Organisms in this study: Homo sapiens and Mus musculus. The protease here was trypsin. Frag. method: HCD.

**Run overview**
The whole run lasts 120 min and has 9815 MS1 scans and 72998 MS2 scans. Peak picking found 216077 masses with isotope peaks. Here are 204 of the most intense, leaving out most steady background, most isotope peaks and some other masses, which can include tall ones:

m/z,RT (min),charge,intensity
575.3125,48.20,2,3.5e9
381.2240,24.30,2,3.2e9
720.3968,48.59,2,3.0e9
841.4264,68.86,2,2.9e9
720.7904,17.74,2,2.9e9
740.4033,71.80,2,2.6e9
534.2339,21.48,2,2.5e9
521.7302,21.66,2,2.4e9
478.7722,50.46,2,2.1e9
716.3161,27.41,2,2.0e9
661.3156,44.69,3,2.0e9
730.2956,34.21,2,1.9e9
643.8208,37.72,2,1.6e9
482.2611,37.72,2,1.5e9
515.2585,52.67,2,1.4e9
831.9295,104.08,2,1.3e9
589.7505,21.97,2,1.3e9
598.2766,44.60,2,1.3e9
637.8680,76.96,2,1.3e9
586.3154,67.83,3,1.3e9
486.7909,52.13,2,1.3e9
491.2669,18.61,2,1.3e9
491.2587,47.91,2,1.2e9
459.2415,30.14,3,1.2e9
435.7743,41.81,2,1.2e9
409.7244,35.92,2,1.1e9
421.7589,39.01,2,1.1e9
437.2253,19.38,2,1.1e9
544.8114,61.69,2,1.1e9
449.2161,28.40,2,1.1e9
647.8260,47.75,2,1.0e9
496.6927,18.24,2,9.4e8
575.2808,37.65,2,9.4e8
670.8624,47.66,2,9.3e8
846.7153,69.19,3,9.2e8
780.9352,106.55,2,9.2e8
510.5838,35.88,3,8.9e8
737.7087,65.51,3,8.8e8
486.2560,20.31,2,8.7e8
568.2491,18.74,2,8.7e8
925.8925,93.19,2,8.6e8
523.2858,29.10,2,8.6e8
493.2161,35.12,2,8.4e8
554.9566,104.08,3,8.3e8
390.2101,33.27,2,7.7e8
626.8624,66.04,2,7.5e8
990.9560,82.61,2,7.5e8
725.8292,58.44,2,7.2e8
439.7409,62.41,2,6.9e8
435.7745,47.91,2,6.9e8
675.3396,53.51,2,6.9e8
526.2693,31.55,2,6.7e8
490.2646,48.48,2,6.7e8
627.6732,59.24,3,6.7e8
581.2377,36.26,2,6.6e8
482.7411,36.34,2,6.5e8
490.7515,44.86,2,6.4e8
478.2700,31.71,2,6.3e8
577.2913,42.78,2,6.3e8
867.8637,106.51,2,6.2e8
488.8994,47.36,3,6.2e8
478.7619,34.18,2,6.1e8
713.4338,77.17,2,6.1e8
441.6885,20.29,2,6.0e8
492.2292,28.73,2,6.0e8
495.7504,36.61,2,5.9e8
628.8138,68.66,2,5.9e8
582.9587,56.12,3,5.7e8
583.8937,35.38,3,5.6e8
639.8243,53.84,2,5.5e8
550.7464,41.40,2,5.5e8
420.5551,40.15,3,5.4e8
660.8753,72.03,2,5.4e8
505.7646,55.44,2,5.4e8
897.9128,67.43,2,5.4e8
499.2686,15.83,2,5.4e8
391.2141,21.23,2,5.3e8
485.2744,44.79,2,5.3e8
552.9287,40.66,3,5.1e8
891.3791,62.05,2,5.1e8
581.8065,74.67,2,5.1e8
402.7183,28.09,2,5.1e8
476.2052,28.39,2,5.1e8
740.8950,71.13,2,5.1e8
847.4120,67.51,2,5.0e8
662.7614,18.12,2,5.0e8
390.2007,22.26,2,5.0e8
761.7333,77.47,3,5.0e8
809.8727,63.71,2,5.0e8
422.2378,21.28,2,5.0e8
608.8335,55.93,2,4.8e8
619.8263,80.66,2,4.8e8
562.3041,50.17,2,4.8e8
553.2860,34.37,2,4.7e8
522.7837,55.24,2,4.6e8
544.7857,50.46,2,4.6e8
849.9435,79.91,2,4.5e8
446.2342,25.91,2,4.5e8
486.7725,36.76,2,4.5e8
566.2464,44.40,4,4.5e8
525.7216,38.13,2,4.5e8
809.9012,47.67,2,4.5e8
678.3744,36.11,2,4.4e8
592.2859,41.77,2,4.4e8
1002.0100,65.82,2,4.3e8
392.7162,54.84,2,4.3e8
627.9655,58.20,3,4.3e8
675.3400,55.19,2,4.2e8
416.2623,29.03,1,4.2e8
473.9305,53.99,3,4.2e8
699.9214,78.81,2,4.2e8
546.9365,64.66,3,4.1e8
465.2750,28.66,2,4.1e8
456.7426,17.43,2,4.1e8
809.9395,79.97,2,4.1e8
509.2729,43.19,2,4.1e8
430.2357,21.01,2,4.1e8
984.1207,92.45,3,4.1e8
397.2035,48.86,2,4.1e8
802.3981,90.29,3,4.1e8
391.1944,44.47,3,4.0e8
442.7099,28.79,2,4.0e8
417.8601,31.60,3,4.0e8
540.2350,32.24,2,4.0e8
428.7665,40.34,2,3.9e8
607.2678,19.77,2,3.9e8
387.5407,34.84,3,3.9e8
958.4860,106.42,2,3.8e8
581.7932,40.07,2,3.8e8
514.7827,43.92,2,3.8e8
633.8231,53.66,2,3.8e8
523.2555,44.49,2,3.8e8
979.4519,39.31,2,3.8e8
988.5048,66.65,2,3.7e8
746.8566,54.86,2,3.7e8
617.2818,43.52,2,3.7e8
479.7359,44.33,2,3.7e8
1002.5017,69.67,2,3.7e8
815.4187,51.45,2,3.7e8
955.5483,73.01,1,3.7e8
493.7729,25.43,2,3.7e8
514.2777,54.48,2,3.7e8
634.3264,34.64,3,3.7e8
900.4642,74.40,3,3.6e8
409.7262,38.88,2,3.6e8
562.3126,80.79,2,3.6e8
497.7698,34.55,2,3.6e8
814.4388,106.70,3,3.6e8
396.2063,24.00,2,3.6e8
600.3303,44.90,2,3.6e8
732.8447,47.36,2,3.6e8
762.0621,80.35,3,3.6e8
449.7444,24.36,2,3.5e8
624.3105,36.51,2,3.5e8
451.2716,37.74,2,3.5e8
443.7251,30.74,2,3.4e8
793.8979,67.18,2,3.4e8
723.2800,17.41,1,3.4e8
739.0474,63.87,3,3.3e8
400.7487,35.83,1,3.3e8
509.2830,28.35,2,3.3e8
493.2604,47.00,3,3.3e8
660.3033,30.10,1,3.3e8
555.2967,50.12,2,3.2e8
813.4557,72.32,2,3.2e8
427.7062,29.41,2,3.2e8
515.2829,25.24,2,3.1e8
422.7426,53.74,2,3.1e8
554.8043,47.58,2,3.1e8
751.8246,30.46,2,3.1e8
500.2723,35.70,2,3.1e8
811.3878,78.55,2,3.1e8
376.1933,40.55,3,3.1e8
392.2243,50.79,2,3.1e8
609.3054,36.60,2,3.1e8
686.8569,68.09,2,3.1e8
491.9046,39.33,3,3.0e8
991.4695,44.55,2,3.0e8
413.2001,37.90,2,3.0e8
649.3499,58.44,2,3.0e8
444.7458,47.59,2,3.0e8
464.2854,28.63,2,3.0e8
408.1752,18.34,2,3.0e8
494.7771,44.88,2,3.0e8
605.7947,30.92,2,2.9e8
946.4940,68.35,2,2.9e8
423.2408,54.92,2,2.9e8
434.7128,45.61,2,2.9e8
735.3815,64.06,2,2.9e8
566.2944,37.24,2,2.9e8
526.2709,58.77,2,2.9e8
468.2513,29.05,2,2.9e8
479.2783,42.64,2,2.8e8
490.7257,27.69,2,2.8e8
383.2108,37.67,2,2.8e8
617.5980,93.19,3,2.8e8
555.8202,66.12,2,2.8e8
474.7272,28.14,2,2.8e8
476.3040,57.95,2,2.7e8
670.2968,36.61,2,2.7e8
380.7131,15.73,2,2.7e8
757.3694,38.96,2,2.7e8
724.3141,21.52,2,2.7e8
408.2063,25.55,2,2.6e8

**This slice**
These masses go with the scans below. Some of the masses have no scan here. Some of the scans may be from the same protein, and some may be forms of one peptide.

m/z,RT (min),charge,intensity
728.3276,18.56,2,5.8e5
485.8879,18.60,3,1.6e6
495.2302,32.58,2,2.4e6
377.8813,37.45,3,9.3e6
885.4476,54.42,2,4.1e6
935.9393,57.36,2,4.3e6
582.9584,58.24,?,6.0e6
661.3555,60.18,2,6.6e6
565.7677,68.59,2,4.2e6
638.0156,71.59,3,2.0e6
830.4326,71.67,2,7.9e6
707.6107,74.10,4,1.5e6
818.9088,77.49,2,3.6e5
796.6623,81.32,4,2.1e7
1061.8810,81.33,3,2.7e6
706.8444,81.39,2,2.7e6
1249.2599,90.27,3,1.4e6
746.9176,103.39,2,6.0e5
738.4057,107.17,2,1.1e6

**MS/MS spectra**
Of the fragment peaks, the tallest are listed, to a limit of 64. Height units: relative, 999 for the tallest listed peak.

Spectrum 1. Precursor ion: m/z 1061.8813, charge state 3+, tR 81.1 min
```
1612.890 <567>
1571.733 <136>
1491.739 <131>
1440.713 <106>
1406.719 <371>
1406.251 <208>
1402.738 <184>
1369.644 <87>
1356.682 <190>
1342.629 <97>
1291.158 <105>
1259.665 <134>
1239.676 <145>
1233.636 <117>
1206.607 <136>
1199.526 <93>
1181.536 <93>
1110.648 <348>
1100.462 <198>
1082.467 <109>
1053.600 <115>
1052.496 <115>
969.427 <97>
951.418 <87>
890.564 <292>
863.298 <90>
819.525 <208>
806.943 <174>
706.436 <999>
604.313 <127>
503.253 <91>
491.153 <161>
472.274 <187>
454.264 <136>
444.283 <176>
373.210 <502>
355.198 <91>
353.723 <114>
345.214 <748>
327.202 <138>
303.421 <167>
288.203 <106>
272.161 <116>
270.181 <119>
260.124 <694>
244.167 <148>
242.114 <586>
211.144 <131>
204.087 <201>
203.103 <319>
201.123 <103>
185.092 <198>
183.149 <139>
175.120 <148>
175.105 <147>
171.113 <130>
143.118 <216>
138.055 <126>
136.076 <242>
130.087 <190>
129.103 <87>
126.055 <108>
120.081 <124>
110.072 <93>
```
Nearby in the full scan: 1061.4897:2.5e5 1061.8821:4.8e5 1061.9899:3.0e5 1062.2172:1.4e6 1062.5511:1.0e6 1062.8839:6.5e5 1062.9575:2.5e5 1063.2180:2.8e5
Best hit: TTGIVMDSGDGVTHTVPIYEGYALPHAILR [0.99]
Source protein: Actin, cytoplasmic 2 (Actg1, P63260, Mus musculus) (or a close relative)
Fragment annotation: y1 = 175.120; y2 = 288.203; y6 = 706.436; y6++ = 353.723; y7 = 819.525; y8 = 890.564; y9 = 1053.600; y10 = 1110.648; y11 = 1239.676; y12 = 1402.738; y14 = 1612.890; y14++ = 806.943; y23++ = 1233.636; y24++ = 1291.158; y25++ = 1356.682; b2 = 203.103; b3 = 260.124; b4 = 373.210; b5 = 472.274; b16 = 1571.733; y6-NH3++ = 345.214; b2-H2O = 185.092; b3-H2O = 242.114; b4-H2O = 355.198; b5-H2O = 454.264; a2 = 175.105; a5 = 444.283; GI-CO internal = 143.118; GI internal = 171.113; PI-CO internal = 183.149; VT internal = 201.123; PI internal = 211.144; GIV internal = 270.181; TGI internal = 272.161; PIYE internal = 503.253; imm H = 110.072; imm Y = 136.076

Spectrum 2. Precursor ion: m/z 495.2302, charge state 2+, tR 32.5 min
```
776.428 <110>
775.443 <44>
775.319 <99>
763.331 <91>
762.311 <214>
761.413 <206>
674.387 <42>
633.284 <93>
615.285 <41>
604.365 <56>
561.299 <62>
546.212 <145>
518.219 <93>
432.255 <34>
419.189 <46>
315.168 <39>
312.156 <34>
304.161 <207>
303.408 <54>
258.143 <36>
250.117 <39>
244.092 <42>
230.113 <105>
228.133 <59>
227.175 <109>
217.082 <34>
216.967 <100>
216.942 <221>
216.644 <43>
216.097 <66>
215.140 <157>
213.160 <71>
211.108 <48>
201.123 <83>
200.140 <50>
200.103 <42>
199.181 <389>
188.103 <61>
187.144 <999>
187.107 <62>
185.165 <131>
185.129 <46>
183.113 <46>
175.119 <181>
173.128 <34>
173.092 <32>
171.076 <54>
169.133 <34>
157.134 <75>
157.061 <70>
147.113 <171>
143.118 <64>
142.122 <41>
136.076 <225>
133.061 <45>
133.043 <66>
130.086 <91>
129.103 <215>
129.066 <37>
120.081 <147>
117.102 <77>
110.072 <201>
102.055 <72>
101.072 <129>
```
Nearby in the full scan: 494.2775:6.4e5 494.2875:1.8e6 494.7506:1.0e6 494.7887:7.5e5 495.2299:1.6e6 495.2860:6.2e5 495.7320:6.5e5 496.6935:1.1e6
Best hit: TIC(cam)TFHPN [0.30]
Source protein: Plasma kallikrein (Klkb1, P26262, Mus musculus), if the peptide is right
Fragment annotation: y1 = 133.061; y2 = 230.113; y5 = 615.285; y6 = 775.319; b2 = 215.140; a2 = 187.144; C(cam)TFH internal = 546.212; imm H = 110.072; imm F = 120.081; imm C(cam) = 133.043

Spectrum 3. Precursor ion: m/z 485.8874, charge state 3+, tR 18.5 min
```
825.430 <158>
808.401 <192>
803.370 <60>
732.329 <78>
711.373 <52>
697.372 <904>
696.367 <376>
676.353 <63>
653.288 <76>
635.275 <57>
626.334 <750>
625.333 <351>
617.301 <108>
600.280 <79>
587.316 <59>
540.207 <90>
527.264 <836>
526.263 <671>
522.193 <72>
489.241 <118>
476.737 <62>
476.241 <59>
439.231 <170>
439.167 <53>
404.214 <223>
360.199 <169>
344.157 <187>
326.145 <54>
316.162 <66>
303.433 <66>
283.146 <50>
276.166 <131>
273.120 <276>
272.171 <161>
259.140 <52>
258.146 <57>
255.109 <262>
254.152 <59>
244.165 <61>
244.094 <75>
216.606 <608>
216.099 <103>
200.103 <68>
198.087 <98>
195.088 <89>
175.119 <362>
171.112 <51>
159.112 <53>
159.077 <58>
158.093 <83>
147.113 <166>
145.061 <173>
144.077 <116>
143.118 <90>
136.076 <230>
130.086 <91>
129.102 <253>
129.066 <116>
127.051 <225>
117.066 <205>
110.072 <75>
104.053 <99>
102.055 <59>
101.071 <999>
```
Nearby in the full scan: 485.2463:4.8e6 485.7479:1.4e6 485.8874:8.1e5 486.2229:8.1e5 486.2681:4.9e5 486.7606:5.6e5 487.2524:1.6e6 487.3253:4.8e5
Best hit: GHEDTIADQEANR [0.90]
Source protein: Serum amyloid A-1 protein (Saa1, P05366, Mus musculus)
Fragment annotation: y1 = 175.119; y3 = 360.199; y4 = 489.241; y5 = 617.301; y6 = 732.329; y7 = 803.370; b2 = 195.088; b5 = 540.207; b6 = 653.288; y1-NH3 = 158.093; y5-NH3 = 600.280; b5-H2O = 522.193; b6-H2O = 635.275; imm Q = 101.071; imm E = 102.055; imm H = 110.072
Likely co-fragmented peptide: GSQAVSYTR, 2+, precursor 484.74. Ions: b2 = 145.061; b3 = 273.120; y2 = 276.166; b4 = 344.157; y3 = 439.231; y4 = 526.263; y5 = 625.333; y6 = 696.367

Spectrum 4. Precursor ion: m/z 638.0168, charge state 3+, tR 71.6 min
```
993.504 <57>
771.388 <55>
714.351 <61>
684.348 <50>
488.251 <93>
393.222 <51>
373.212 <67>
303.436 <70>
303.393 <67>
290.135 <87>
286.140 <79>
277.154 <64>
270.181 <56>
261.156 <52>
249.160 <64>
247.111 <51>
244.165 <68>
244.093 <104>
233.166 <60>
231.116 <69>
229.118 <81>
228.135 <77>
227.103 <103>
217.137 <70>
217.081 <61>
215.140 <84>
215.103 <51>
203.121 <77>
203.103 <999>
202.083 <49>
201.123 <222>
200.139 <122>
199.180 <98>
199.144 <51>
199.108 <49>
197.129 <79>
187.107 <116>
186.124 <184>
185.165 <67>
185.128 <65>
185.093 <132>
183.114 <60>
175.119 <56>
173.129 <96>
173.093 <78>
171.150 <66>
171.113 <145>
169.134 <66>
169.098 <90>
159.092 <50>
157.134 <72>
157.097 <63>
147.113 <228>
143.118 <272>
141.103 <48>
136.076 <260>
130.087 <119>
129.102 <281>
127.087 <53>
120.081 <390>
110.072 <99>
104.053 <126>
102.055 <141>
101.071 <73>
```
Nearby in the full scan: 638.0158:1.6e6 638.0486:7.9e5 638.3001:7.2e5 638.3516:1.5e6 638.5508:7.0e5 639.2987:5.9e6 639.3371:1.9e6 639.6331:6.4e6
Best hit: unassigned

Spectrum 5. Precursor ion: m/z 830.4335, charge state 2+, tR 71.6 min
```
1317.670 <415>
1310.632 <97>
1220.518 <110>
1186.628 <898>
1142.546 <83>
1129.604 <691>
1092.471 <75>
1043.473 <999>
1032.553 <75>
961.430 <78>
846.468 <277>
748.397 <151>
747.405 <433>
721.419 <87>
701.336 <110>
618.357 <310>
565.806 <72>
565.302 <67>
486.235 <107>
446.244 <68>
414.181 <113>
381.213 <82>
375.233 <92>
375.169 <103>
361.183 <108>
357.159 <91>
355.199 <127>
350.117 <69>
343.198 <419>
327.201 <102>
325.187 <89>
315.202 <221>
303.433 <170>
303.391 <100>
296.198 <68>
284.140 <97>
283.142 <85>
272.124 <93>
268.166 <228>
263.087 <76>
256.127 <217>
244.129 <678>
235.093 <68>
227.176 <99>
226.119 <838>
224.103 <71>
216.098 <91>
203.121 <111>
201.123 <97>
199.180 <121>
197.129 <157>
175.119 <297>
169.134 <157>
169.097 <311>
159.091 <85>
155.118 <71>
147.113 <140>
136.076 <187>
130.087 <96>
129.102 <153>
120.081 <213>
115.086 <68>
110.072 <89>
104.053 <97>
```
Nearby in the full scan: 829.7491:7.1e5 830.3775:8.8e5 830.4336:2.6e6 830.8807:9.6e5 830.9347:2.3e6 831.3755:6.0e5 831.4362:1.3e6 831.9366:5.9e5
Best hit: GSVVMGPWVEGSVVTR [0.99]
Source protein: Vitamin K-dependent protein Z (Proz, Q9CQW3, Mus musculus)
Fragment annotation: y1 = 175.119; y3 = 375.233; y6 = 618.357; y7 = 747.405; y8 = 846.468; y9 = 1032.553; y10 = 1129.604; y10++ = 565.302; y11 = 1186.628; y12 = 1317.670; b3 = 244.129; b4 = 343.198; b3-H2O = 226.119; b4-H2O = 325.187; a4 = 315.202; VT internal = 201.123; PW internal = 284.140; imm M = 104.053; imm W = 159.091; y10++ 13C = 565.806

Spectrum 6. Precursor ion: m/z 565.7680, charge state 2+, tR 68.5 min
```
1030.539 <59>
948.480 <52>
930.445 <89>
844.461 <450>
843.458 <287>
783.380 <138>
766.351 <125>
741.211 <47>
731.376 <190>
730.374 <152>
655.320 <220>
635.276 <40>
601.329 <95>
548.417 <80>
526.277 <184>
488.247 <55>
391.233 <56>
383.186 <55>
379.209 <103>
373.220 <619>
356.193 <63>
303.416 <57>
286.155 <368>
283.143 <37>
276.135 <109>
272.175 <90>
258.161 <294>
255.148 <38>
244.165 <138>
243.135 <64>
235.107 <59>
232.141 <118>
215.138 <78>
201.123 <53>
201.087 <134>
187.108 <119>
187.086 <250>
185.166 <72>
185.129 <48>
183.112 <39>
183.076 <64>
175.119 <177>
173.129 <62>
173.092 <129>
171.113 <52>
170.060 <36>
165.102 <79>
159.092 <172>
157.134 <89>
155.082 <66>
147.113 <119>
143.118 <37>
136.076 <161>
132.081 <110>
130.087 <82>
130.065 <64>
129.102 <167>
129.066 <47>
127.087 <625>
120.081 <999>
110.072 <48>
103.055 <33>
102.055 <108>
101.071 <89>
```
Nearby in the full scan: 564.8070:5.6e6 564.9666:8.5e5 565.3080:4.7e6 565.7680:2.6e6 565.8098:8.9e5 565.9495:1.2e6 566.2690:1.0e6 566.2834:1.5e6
Best hit: EAFQEFFGR [0.99]
Source protein: Serum amyloid A-1 protein (Saa1, P05366, Mus musculus)
Fragment annotation: y1 = 175.119; y2 = 232.141; y3 = 379.209; y4 = 526.277; y5 = 655.320; y6 = 783.380; y7 = 930.445; b2 = 201.087; y6-NH3 = 766.351; y6-H2O++ = 383.186; b2-H2O = 183.076; a1 = 102.055; a2 = 173.092; imm Q = 101.071; imm F = 120.081

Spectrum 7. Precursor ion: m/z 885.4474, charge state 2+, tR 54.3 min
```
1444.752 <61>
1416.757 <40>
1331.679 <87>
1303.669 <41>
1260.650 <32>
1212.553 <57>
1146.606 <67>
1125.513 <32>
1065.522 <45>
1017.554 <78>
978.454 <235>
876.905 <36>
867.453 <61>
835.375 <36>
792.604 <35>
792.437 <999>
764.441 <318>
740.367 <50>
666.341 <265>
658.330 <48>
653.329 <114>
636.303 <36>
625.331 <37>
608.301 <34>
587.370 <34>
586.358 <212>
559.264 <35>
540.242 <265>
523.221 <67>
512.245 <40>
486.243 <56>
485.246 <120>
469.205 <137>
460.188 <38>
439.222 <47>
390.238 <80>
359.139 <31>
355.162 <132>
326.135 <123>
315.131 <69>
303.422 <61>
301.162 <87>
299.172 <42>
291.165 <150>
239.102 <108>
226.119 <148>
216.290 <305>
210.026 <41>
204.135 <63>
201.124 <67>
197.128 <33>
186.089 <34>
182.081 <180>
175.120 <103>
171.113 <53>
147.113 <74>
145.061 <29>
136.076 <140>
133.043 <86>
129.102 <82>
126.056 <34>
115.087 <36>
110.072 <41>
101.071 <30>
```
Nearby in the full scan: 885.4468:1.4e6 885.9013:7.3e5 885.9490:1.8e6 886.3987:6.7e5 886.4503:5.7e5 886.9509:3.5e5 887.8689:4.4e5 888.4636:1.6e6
Best hit: SGRPSPPIPQENAISGY [0.99]
Source protein: Plasma kallikrein (Klkb1, P26262, Mus musculus)
Fragment annotation: y1 = 182.081; y2 = 239.102; y3 = 326.135; y4 = 439.222; y9 = 978.454; b2 = 145.061; b3 = 301.162; b5 = 485.246; b8 = 792.437; b10 = 1017.554; b11 = 1146.606; b12 = 1260.650; b13 = 1331.679; b13++ = 666.341; b14 = 1444.752; a8 = 764.441; a13 = 1303.669; a14 = 1416.757; NA internal = 186.089; IS internal = 201.124; PQ internal = 226.119; NAI internal = 299.172; ENA internal = 315.131; PQE internal = 355.162; PQEN internal = 469.205; PQENA internal = 540.242; PQENAI internal = 653.329; imm Q = 101.071; imm Y = 136.076

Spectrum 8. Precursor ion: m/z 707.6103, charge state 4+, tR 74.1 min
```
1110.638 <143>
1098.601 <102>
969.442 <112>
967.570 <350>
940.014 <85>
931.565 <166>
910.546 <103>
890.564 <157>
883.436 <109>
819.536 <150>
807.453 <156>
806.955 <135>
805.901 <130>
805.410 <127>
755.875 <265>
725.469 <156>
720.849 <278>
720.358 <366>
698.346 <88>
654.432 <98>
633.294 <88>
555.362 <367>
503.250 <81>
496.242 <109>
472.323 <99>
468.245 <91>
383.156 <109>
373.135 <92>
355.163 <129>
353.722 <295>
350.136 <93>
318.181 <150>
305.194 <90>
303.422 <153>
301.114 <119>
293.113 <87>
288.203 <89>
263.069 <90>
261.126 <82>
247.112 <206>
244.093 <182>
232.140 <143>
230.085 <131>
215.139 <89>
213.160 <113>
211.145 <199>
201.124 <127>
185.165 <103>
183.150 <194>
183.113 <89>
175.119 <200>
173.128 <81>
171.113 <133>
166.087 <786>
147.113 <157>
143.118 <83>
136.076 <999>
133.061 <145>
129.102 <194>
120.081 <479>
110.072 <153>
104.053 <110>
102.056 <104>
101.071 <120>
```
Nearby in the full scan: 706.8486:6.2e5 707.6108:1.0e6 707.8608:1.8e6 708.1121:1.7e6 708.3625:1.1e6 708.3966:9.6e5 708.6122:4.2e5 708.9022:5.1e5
Against scan 1, the neutral mass is about 356.21 Da lighter. Shared peaks include scan 1's y1, y2, y6++, y8, y10 and y14++.
Best hit: VM(ox)DSGDGVTHTVPIYEGYALPHAILR [0.90]
Source protein: Actin, cytoplasmic 2 (Actg1, P63260, Mus musculus) (or a close relative)
Fragment annotation: y1 = 175.119; y2 = 288.203; y4 = 472.323; y5++ = 305.194; y6++ = 353.722; y8 = 890.564; y10 = 1110.638; y12+++ = 468.245; y14++ = 806.955; b2 = 247.112; b18++ = 969.442; b2-CH4SO = 183.113; YEG internal = 350.136; PIYE internal = 503.250; imm E = 102.056; imm M = 104.053; imm H = 110.072; imm Y = 136.076; y14++ 13C = 807.453

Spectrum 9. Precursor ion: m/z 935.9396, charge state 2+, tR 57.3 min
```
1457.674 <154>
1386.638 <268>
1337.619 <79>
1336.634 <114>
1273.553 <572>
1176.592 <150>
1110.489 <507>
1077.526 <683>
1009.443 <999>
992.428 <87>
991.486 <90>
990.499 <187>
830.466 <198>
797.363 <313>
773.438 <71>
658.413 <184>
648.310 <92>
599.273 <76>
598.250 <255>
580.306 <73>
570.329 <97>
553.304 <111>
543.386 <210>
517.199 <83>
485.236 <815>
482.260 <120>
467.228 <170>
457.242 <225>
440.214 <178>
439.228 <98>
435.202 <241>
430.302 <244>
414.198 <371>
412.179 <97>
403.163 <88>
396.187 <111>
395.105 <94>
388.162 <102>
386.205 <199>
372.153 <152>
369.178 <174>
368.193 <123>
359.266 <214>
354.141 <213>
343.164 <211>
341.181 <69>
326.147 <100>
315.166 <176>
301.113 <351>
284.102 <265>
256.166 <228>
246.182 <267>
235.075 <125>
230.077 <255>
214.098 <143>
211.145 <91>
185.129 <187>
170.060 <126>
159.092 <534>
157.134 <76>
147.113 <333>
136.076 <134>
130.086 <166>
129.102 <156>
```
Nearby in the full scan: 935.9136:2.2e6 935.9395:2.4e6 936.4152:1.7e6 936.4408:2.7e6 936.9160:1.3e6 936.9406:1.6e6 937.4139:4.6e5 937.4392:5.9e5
Best hit: GGDLAAIYTPDAQYC(cam)QK [0.99]
Source protein: Plasma kallikrein (Klkb1, P26262, Mus musculus)
Fragment annotation: y1 = 147.113; y3 = 435.202; y6 = 797.363; y8 = 1009.443; y9 = 1110.489; y10 = 1273.553; y11 = 1386.638; y12 = 1457.674; b3 = 230.077; b4 = 343.164; b5 = 414.198; b6 = 485.236; y1-H2O = 129.102; y1-NH3 = 130.086; b5-H2O = 396.187; b6-H2O = 467.228; b7-H2O = 580.306; a4 = 315.166; a5 = 386.205; a6 = 457.242; LA-CO internal = 157.134; LA internal = 185.129; LAA internal = 256.166; imm Y = 136.076

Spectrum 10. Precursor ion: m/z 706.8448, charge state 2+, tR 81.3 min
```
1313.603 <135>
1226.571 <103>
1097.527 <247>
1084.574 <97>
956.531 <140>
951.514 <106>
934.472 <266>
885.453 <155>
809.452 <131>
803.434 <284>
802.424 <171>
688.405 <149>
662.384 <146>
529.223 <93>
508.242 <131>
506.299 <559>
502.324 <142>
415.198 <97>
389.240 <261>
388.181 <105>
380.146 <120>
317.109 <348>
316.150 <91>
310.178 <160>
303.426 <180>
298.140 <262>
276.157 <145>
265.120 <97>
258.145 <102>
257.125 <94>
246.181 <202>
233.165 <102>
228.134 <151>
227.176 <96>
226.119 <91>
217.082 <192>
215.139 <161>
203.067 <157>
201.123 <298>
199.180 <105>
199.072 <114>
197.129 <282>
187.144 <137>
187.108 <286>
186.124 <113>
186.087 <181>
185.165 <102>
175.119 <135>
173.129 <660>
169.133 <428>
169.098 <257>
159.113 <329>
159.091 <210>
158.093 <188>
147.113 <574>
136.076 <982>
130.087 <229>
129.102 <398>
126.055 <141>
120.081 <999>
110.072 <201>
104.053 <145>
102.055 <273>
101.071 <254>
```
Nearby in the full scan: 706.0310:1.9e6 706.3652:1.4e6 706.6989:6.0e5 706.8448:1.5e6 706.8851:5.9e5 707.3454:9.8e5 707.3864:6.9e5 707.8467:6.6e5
Best hit: VSEYMDWILEK [0.99]
Source protein: Plasma kallikrein (Klkb1, P26262, Mus musculus)
Fragment annotation: y1 = 147.113; y2 = 276.157; y3 = 389.240; y4 = 502.324; y5 = 688.405; y6 = 803.434; y7 = 934.472; y8 = 1097.527; y9 = 1226.571; y10 = 1313.603; b2 = 187.108; b3 = 316.150; y1-H2O = 129.102; y1-NH3 = 130.087; y2-H2O = 258.145; b2-H2O = 169.098; b3-H2O = 298.140; a2 = 159.113; SEY internal = 380.146; DWI internal = 415.198; imm E = 102.055; imm M = 104.053; imm Y = 136.076; imm W = 159.091

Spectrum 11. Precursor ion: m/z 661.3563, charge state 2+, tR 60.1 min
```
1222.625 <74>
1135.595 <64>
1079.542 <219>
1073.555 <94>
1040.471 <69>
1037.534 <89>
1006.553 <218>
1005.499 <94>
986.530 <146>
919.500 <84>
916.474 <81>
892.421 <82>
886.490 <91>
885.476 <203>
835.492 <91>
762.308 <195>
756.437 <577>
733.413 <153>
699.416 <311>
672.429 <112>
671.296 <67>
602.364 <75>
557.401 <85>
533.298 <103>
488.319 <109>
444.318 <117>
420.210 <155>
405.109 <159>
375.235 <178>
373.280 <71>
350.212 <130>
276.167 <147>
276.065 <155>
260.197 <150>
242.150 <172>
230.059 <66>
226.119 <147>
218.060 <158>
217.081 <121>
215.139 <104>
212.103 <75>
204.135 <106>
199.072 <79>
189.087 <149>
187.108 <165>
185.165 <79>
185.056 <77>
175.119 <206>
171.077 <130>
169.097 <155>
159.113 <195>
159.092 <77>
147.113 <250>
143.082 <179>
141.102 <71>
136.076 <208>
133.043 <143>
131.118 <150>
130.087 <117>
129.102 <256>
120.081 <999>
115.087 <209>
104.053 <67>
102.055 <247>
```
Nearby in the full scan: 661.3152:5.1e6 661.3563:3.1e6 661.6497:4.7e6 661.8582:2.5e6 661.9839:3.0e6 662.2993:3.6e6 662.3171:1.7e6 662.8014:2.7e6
Best hit: VSEGNYDIALIK [0.99]
Source protein: Plasma kallikrein (Klkb1, P26262, Mus musculus)
Fragment annotation: y1 = 147.113; y2 = 260.197; y3 = 373.280; y4 = 444.318; y5 = 557.401; y6 = 672.429; y7 = 835.492; y9 = 1006.553; y10 = 1135.595; y11 = 1222.625; b2 = 187.108; y1-H2O = 129.102; y1-NH3 = 130.087; b2-H2O = 169.097; a2 = 159.113; imm E = 102.055; imm Y = 136.076
Likely co-fragmented peptide: AADKDTC(cam)FSTEGPNLVTR, 3+, precursor 661.32. Ions: b2 = 143.082; y1 = 175.119; y2 = 276.167; y3 = 375.235; y4 = 488.319; y5 = 602.364; y6 = 699.416; y7 = 756.437; b7 = 762.308; y8 = 885.476; y9 = 986.530; y10 = 1073.555

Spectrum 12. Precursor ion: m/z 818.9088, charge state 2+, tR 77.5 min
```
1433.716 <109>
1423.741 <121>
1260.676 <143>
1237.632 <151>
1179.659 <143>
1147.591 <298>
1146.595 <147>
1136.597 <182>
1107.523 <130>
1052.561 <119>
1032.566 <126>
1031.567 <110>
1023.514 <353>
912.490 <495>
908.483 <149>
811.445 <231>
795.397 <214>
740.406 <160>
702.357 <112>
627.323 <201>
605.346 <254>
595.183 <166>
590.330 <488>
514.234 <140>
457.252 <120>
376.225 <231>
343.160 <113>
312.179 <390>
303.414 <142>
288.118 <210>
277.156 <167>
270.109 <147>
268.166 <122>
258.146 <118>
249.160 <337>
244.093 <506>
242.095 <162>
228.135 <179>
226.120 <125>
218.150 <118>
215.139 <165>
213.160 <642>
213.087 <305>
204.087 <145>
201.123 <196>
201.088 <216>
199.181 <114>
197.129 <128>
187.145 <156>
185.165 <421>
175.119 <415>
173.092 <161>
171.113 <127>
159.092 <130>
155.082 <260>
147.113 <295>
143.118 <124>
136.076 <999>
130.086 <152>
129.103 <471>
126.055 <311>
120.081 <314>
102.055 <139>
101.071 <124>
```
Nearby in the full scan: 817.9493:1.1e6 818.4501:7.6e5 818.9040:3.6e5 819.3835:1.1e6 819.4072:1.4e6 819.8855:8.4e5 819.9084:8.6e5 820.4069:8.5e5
Best hit: no reliable match

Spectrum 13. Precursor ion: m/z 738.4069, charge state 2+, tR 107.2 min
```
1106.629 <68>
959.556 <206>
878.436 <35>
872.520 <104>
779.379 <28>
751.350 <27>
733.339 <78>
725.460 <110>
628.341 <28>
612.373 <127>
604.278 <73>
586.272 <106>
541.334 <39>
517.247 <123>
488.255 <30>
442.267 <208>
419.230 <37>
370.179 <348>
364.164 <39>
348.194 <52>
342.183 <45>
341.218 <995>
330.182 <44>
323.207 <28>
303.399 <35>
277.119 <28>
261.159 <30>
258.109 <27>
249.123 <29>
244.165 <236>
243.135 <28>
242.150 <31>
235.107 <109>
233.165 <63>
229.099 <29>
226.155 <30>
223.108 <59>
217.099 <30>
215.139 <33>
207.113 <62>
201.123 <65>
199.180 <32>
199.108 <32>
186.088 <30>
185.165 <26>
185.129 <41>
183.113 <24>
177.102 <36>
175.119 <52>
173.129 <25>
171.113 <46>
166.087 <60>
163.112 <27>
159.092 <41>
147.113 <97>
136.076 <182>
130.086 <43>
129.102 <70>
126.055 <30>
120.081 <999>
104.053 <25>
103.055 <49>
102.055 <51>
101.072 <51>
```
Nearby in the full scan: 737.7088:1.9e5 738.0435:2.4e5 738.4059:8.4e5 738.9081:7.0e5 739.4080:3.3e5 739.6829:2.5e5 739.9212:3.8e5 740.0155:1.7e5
Best hit: C(pyrocam)LLFSFLAVTPPK [0.65]
Source protein: Plasma kallikrein (Klkb1, P26262, Mus musculus), if the peptide is right
Fragment annotation: y1 = 147.113; y2 = 244.165; y3 = 341.218; y4 = 442.267; y5 = 541.334; y6 = 612.373; y7 = 725.460; y8 = 872.520; y9 = 959.556; y10 = 1106.629; b3 = 370.179; b4 = 517.247; b5 = 604.278; b6 = 751.350; y1-H2O = 129.102; y1-NH3 = 130.086; y2-H2O = 226.155; y3-H2O = 323.207; b5-H2O = 586.272; b6-H2O = 733.339; a2 = 229.099; a3 = 342.183; AV internal = 171.113; VT-CO internal = 173.129; VT-H2O internal = 183.113; LA internal = 185.129; TP internal = 199.108; VT internal = 201.123; FS-CO internal = 207.113; FS-H2O internal = 217.099; LF-CO internal = 233.165; FS internal = 235.107; LF internal = 261.159; LFS-H2O internal = 330.182; LFS internal = 348.194; SFLA internal = 419.230; imm F = 120.081

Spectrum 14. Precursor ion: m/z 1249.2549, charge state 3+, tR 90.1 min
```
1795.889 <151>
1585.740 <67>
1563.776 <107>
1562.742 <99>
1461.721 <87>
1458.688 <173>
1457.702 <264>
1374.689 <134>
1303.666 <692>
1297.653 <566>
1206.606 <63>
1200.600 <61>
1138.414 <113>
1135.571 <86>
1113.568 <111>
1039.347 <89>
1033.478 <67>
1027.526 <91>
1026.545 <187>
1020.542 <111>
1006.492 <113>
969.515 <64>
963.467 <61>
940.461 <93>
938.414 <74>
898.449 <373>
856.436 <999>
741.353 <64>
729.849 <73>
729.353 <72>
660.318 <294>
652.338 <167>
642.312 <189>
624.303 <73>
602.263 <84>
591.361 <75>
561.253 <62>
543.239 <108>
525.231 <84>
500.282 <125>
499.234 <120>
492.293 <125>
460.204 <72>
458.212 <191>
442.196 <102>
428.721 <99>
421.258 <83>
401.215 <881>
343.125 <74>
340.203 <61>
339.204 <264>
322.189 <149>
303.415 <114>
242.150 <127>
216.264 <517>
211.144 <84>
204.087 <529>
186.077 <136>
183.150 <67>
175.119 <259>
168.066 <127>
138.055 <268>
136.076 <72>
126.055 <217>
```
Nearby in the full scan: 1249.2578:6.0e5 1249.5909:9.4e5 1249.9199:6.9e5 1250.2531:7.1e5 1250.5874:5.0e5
Best hit: YDEESGENDVSLLQLEEPLQC(cam)PSSGLPVC(cam)VPER [0.90]
Source protein: Vitamin K-dependent protein Z (Proz, Q9CQW3, Mus musculus)
Fragment annotation: y1 = 175.119; y3 = 401.215; y4 = 500.282; y5 = 660.318; y7 = 856.436; y7++ = 428.721; y8 = 969.515; y9 = 1026.545; y10 = 1113.568; y11 = 1200.600; y12 = 1297.653; y13 = 1457.702; y13++ = 729.353; y14 = 1585.740; y16 = 1795.889; y16++ = 898.449; b9 = 1039.347; b10 = 1138.414; y5-H2O = 642.312; PL-CO internal = 183.150; PL internal = 211.144; LQ internal = 242.150; PLQ internal = 339.204; PLQC(cam) internal = 499.234; imm Y = 136.076; y13++ 13C = 729.849

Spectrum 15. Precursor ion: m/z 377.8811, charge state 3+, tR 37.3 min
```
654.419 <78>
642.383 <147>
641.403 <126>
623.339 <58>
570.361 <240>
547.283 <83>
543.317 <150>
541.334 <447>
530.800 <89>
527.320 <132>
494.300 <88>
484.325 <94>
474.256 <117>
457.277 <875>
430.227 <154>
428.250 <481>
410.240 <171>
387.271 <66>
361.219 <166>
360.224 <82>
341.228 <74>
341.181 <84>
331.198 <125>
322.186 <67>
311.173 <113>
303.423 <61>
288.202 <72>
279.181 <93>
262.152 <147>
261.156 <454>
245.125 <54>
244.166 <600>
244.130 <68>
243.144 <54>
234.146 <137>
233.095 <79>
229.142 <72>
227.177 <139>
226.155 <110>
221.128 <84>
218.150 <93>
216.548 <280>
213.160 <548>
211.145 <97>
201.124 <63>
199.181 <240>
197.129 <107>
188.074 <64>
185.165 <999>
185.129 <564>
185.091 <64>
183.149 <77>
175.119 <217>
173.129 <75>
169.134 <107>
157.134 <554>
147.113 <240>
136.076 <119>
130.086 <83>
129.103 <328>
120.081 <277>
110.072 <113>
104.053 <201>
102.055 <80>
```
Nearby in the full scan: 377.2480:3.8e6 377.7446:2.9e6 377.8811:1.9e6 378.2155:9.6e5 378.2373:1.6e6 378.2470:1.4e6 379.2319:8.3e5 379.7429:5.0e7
Best hit: ALRMLPSTSR [0.60] or NVLSM(ox)PIVNK at M+1 [0.05]
The fragments do not clearly separate these candidates.
Source protein: 26S proteasome non-ATPase regulatory subunit 3 (Psmd3, P14685, Mus musculus), if the peptide is right
Fragment annotation (best match): y1 = 175.119; y2 = 262.152; y5 = 547.283; y8++ = 474.256; y9++ = 530.800; b2 = 185.129; b3 = 341.228; y2-NH3 = 245.125; a2 = 157.134; imm M = 104.053

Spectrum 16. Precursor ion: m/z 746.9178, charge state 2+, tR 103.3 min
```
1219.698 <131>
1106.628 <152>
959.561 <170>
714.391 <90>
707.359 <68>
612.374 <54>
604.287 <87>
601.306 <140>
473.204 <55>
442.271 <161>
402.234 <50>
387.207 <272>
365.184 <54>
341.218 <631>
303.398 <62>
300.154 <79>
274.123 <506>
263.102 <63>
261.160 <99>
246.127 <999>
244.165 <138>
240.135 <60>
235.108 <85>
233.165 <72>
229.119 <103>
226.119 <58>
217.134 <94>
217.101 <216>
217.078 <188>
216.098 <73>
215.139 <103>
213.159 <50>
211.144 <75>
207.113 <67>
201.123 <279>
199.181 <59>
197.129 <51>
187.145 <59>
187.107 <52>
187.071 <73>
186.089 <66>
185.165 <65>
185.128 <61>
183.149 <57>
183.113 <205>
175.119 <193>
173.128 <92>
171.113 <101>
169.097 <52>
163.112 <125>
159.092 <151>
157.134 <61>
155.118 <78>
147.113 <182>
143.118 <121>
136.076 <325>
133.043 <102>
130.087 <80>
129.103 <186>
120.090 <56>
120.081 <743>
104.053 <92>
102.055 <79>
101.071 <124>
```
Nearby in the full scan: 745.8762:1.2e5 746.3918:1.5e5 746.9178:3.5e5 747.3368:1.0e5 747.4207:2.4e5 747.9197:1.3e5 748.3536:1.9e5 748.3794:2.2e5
Best hit: C(cam)LLFSFLAVTPPK [0.99]
Source protein: Plasma kallikrein (Klkb1, P26262, Mus musculus)
Fragment annotation: y1 = 147.113; y2 = 244.165; y3 = 341.218; y4 = 442.271; y6 = 612.374; y9 = 959.561; y10 = 1106.628; y11 = 1219.698; b2 = 274.123; b3 = 387.207; y1-H2O = 129.103; y1-NH3 = 130.087; a1 = 133.043; a2 = 246.127; AV-CO internal = 143.118; LA-CO internal = 157.134; AV internal = 171.113; VT-CO internal = 173.128; VT-H2O internal = 183.113; LA internal = 185.128; VT internal = 201.123; FS-CO internal = 207.113; LF-CO internal = 233.165; FS internal = 235.108; LF internal = 261.160; imm F = 120.081

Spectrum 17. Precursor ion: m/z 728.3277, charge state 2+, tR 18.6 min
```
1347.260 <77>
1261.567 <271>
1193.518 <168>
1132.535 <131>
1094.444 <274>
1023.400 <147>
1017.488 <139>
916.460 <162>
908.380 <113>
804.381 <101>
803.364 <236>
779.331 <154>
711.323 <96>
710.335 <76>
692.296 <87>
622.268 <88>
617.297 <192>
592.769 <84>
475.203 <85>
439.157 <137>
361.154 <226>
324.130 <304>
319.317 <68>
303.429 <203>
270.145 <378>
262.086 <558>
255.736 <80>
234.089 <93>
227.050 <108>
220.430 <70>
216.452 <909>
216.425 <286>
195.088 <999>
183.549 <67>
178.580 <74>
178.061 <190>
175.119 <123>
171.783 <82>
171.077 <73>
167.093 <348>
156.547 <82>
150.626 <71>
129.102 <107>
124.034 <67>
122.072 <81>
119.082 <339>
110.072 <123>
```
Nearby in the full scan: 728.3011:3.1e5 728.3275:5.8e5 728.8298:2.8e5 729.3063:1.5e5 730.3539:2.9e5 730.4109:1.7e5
Same neutral mass as scan 3, in a different charge state and at about the same time. The peaks in common include that scan's b2, y1, y5 and y7.
Best hit: GHEDTIADQEANR [0.99]
Source protein: Serum amyloid A-1 protein (Saa1, P05366, Mus musculus)
Fragment annotation: y1 = 175.119; y5 = 617.297; y7 = 803.364; y9 = 1017.488; y10 = 1132.535; y11 = 1261.567; b2 = 195.088; b3 = 324.130; b4 = 439.157; b9-H2O++ = 475.203; a2 = 167.093; imm H = 110.072

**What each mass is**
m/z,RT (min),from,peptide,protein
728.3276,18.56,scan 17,GHEDTIADQEANR,Saa1
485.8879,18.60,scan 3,GHEDTIADQEANR,Saa1
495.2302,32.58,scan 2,TIC(cam)TFHPN (only a guess),"Klkb1, if the peptide is right"
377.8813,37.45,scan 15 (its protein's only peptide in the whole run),ALRMLPSTSR (uncertain),"Psmd3, if the peptide is right (rests on one peptide)"
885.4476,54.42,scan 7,SGRPSPPIPQENAISGY,Klkb1
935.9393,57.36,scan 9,GGDLAAIYTPDAQYC(cam)QK,Klkb1
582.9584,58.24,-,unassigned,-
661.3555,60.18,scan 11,VSEGNYDIALIK,Klkb1
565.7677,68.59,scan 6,EAFQEFFGR,Saa1
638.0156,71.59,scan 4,unassigned,-
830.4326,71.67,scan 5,GSVVMGPWVEGSVVTR,Proz
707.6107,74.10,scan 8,VM(ox)DSGDGVTHTVPIYEGYALPHAILR,Actg1 (or a close relative)
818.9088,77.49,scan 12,unassigned,-
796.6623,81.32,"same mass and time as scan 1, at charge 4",TTGIVMDSGDGVTHTVPIYEGYALPHAILR,Actg1 (or a close relative)
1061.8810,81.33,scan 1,TTGIVMDSGDGVTHTVPIYEGYALPHAILR,Actg1 (or a close relative)
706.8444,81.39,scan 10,VSEYMDWILEK,Klkb1
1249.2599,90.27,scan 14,YDEESGENDVSLLQLEEPLQC(cam)PSSGLPVC(cam)VPER,Proz
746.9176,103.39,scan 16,C(cam)LLFSFLAVTPPK,Klkb1
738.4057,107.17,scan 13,C(pyrocam)LLFSFLAVTPPK (uncertain),"Klkb1, if the peptide is right"

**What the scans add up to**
- Scans 1 and 8: 2 peptides of Actin, cytoplasmic 2 (Actg1, P63260, Mus musculus). These scans cover residues 148-177 of its 375 residues. Each could also come from a close relative.
- Scans 3, 6 and 17: 2 peptides of Serum amyloid A-1 protein (Saa1, P05366, Mus musculus). These scans cover residues 81-102 of its 122 residues.
- Scans 5 and 14: 2 peptides of Vitamin K-dependent protein Z (Proz, Q9CQW3, Mus musculus). These scans cover residues 252-284 and 343-358 of its 399 residues.
- Scans 7, 9, 10, 11 and 16: 5 peptides of Plasma kallikrein (Klkb1, P26262, Mus musculus). These scans cover residues 33-49, 57-69, 263-279, 477-488 and 614-624 of its 638 residues. Scans 2 and 13 may belong here too.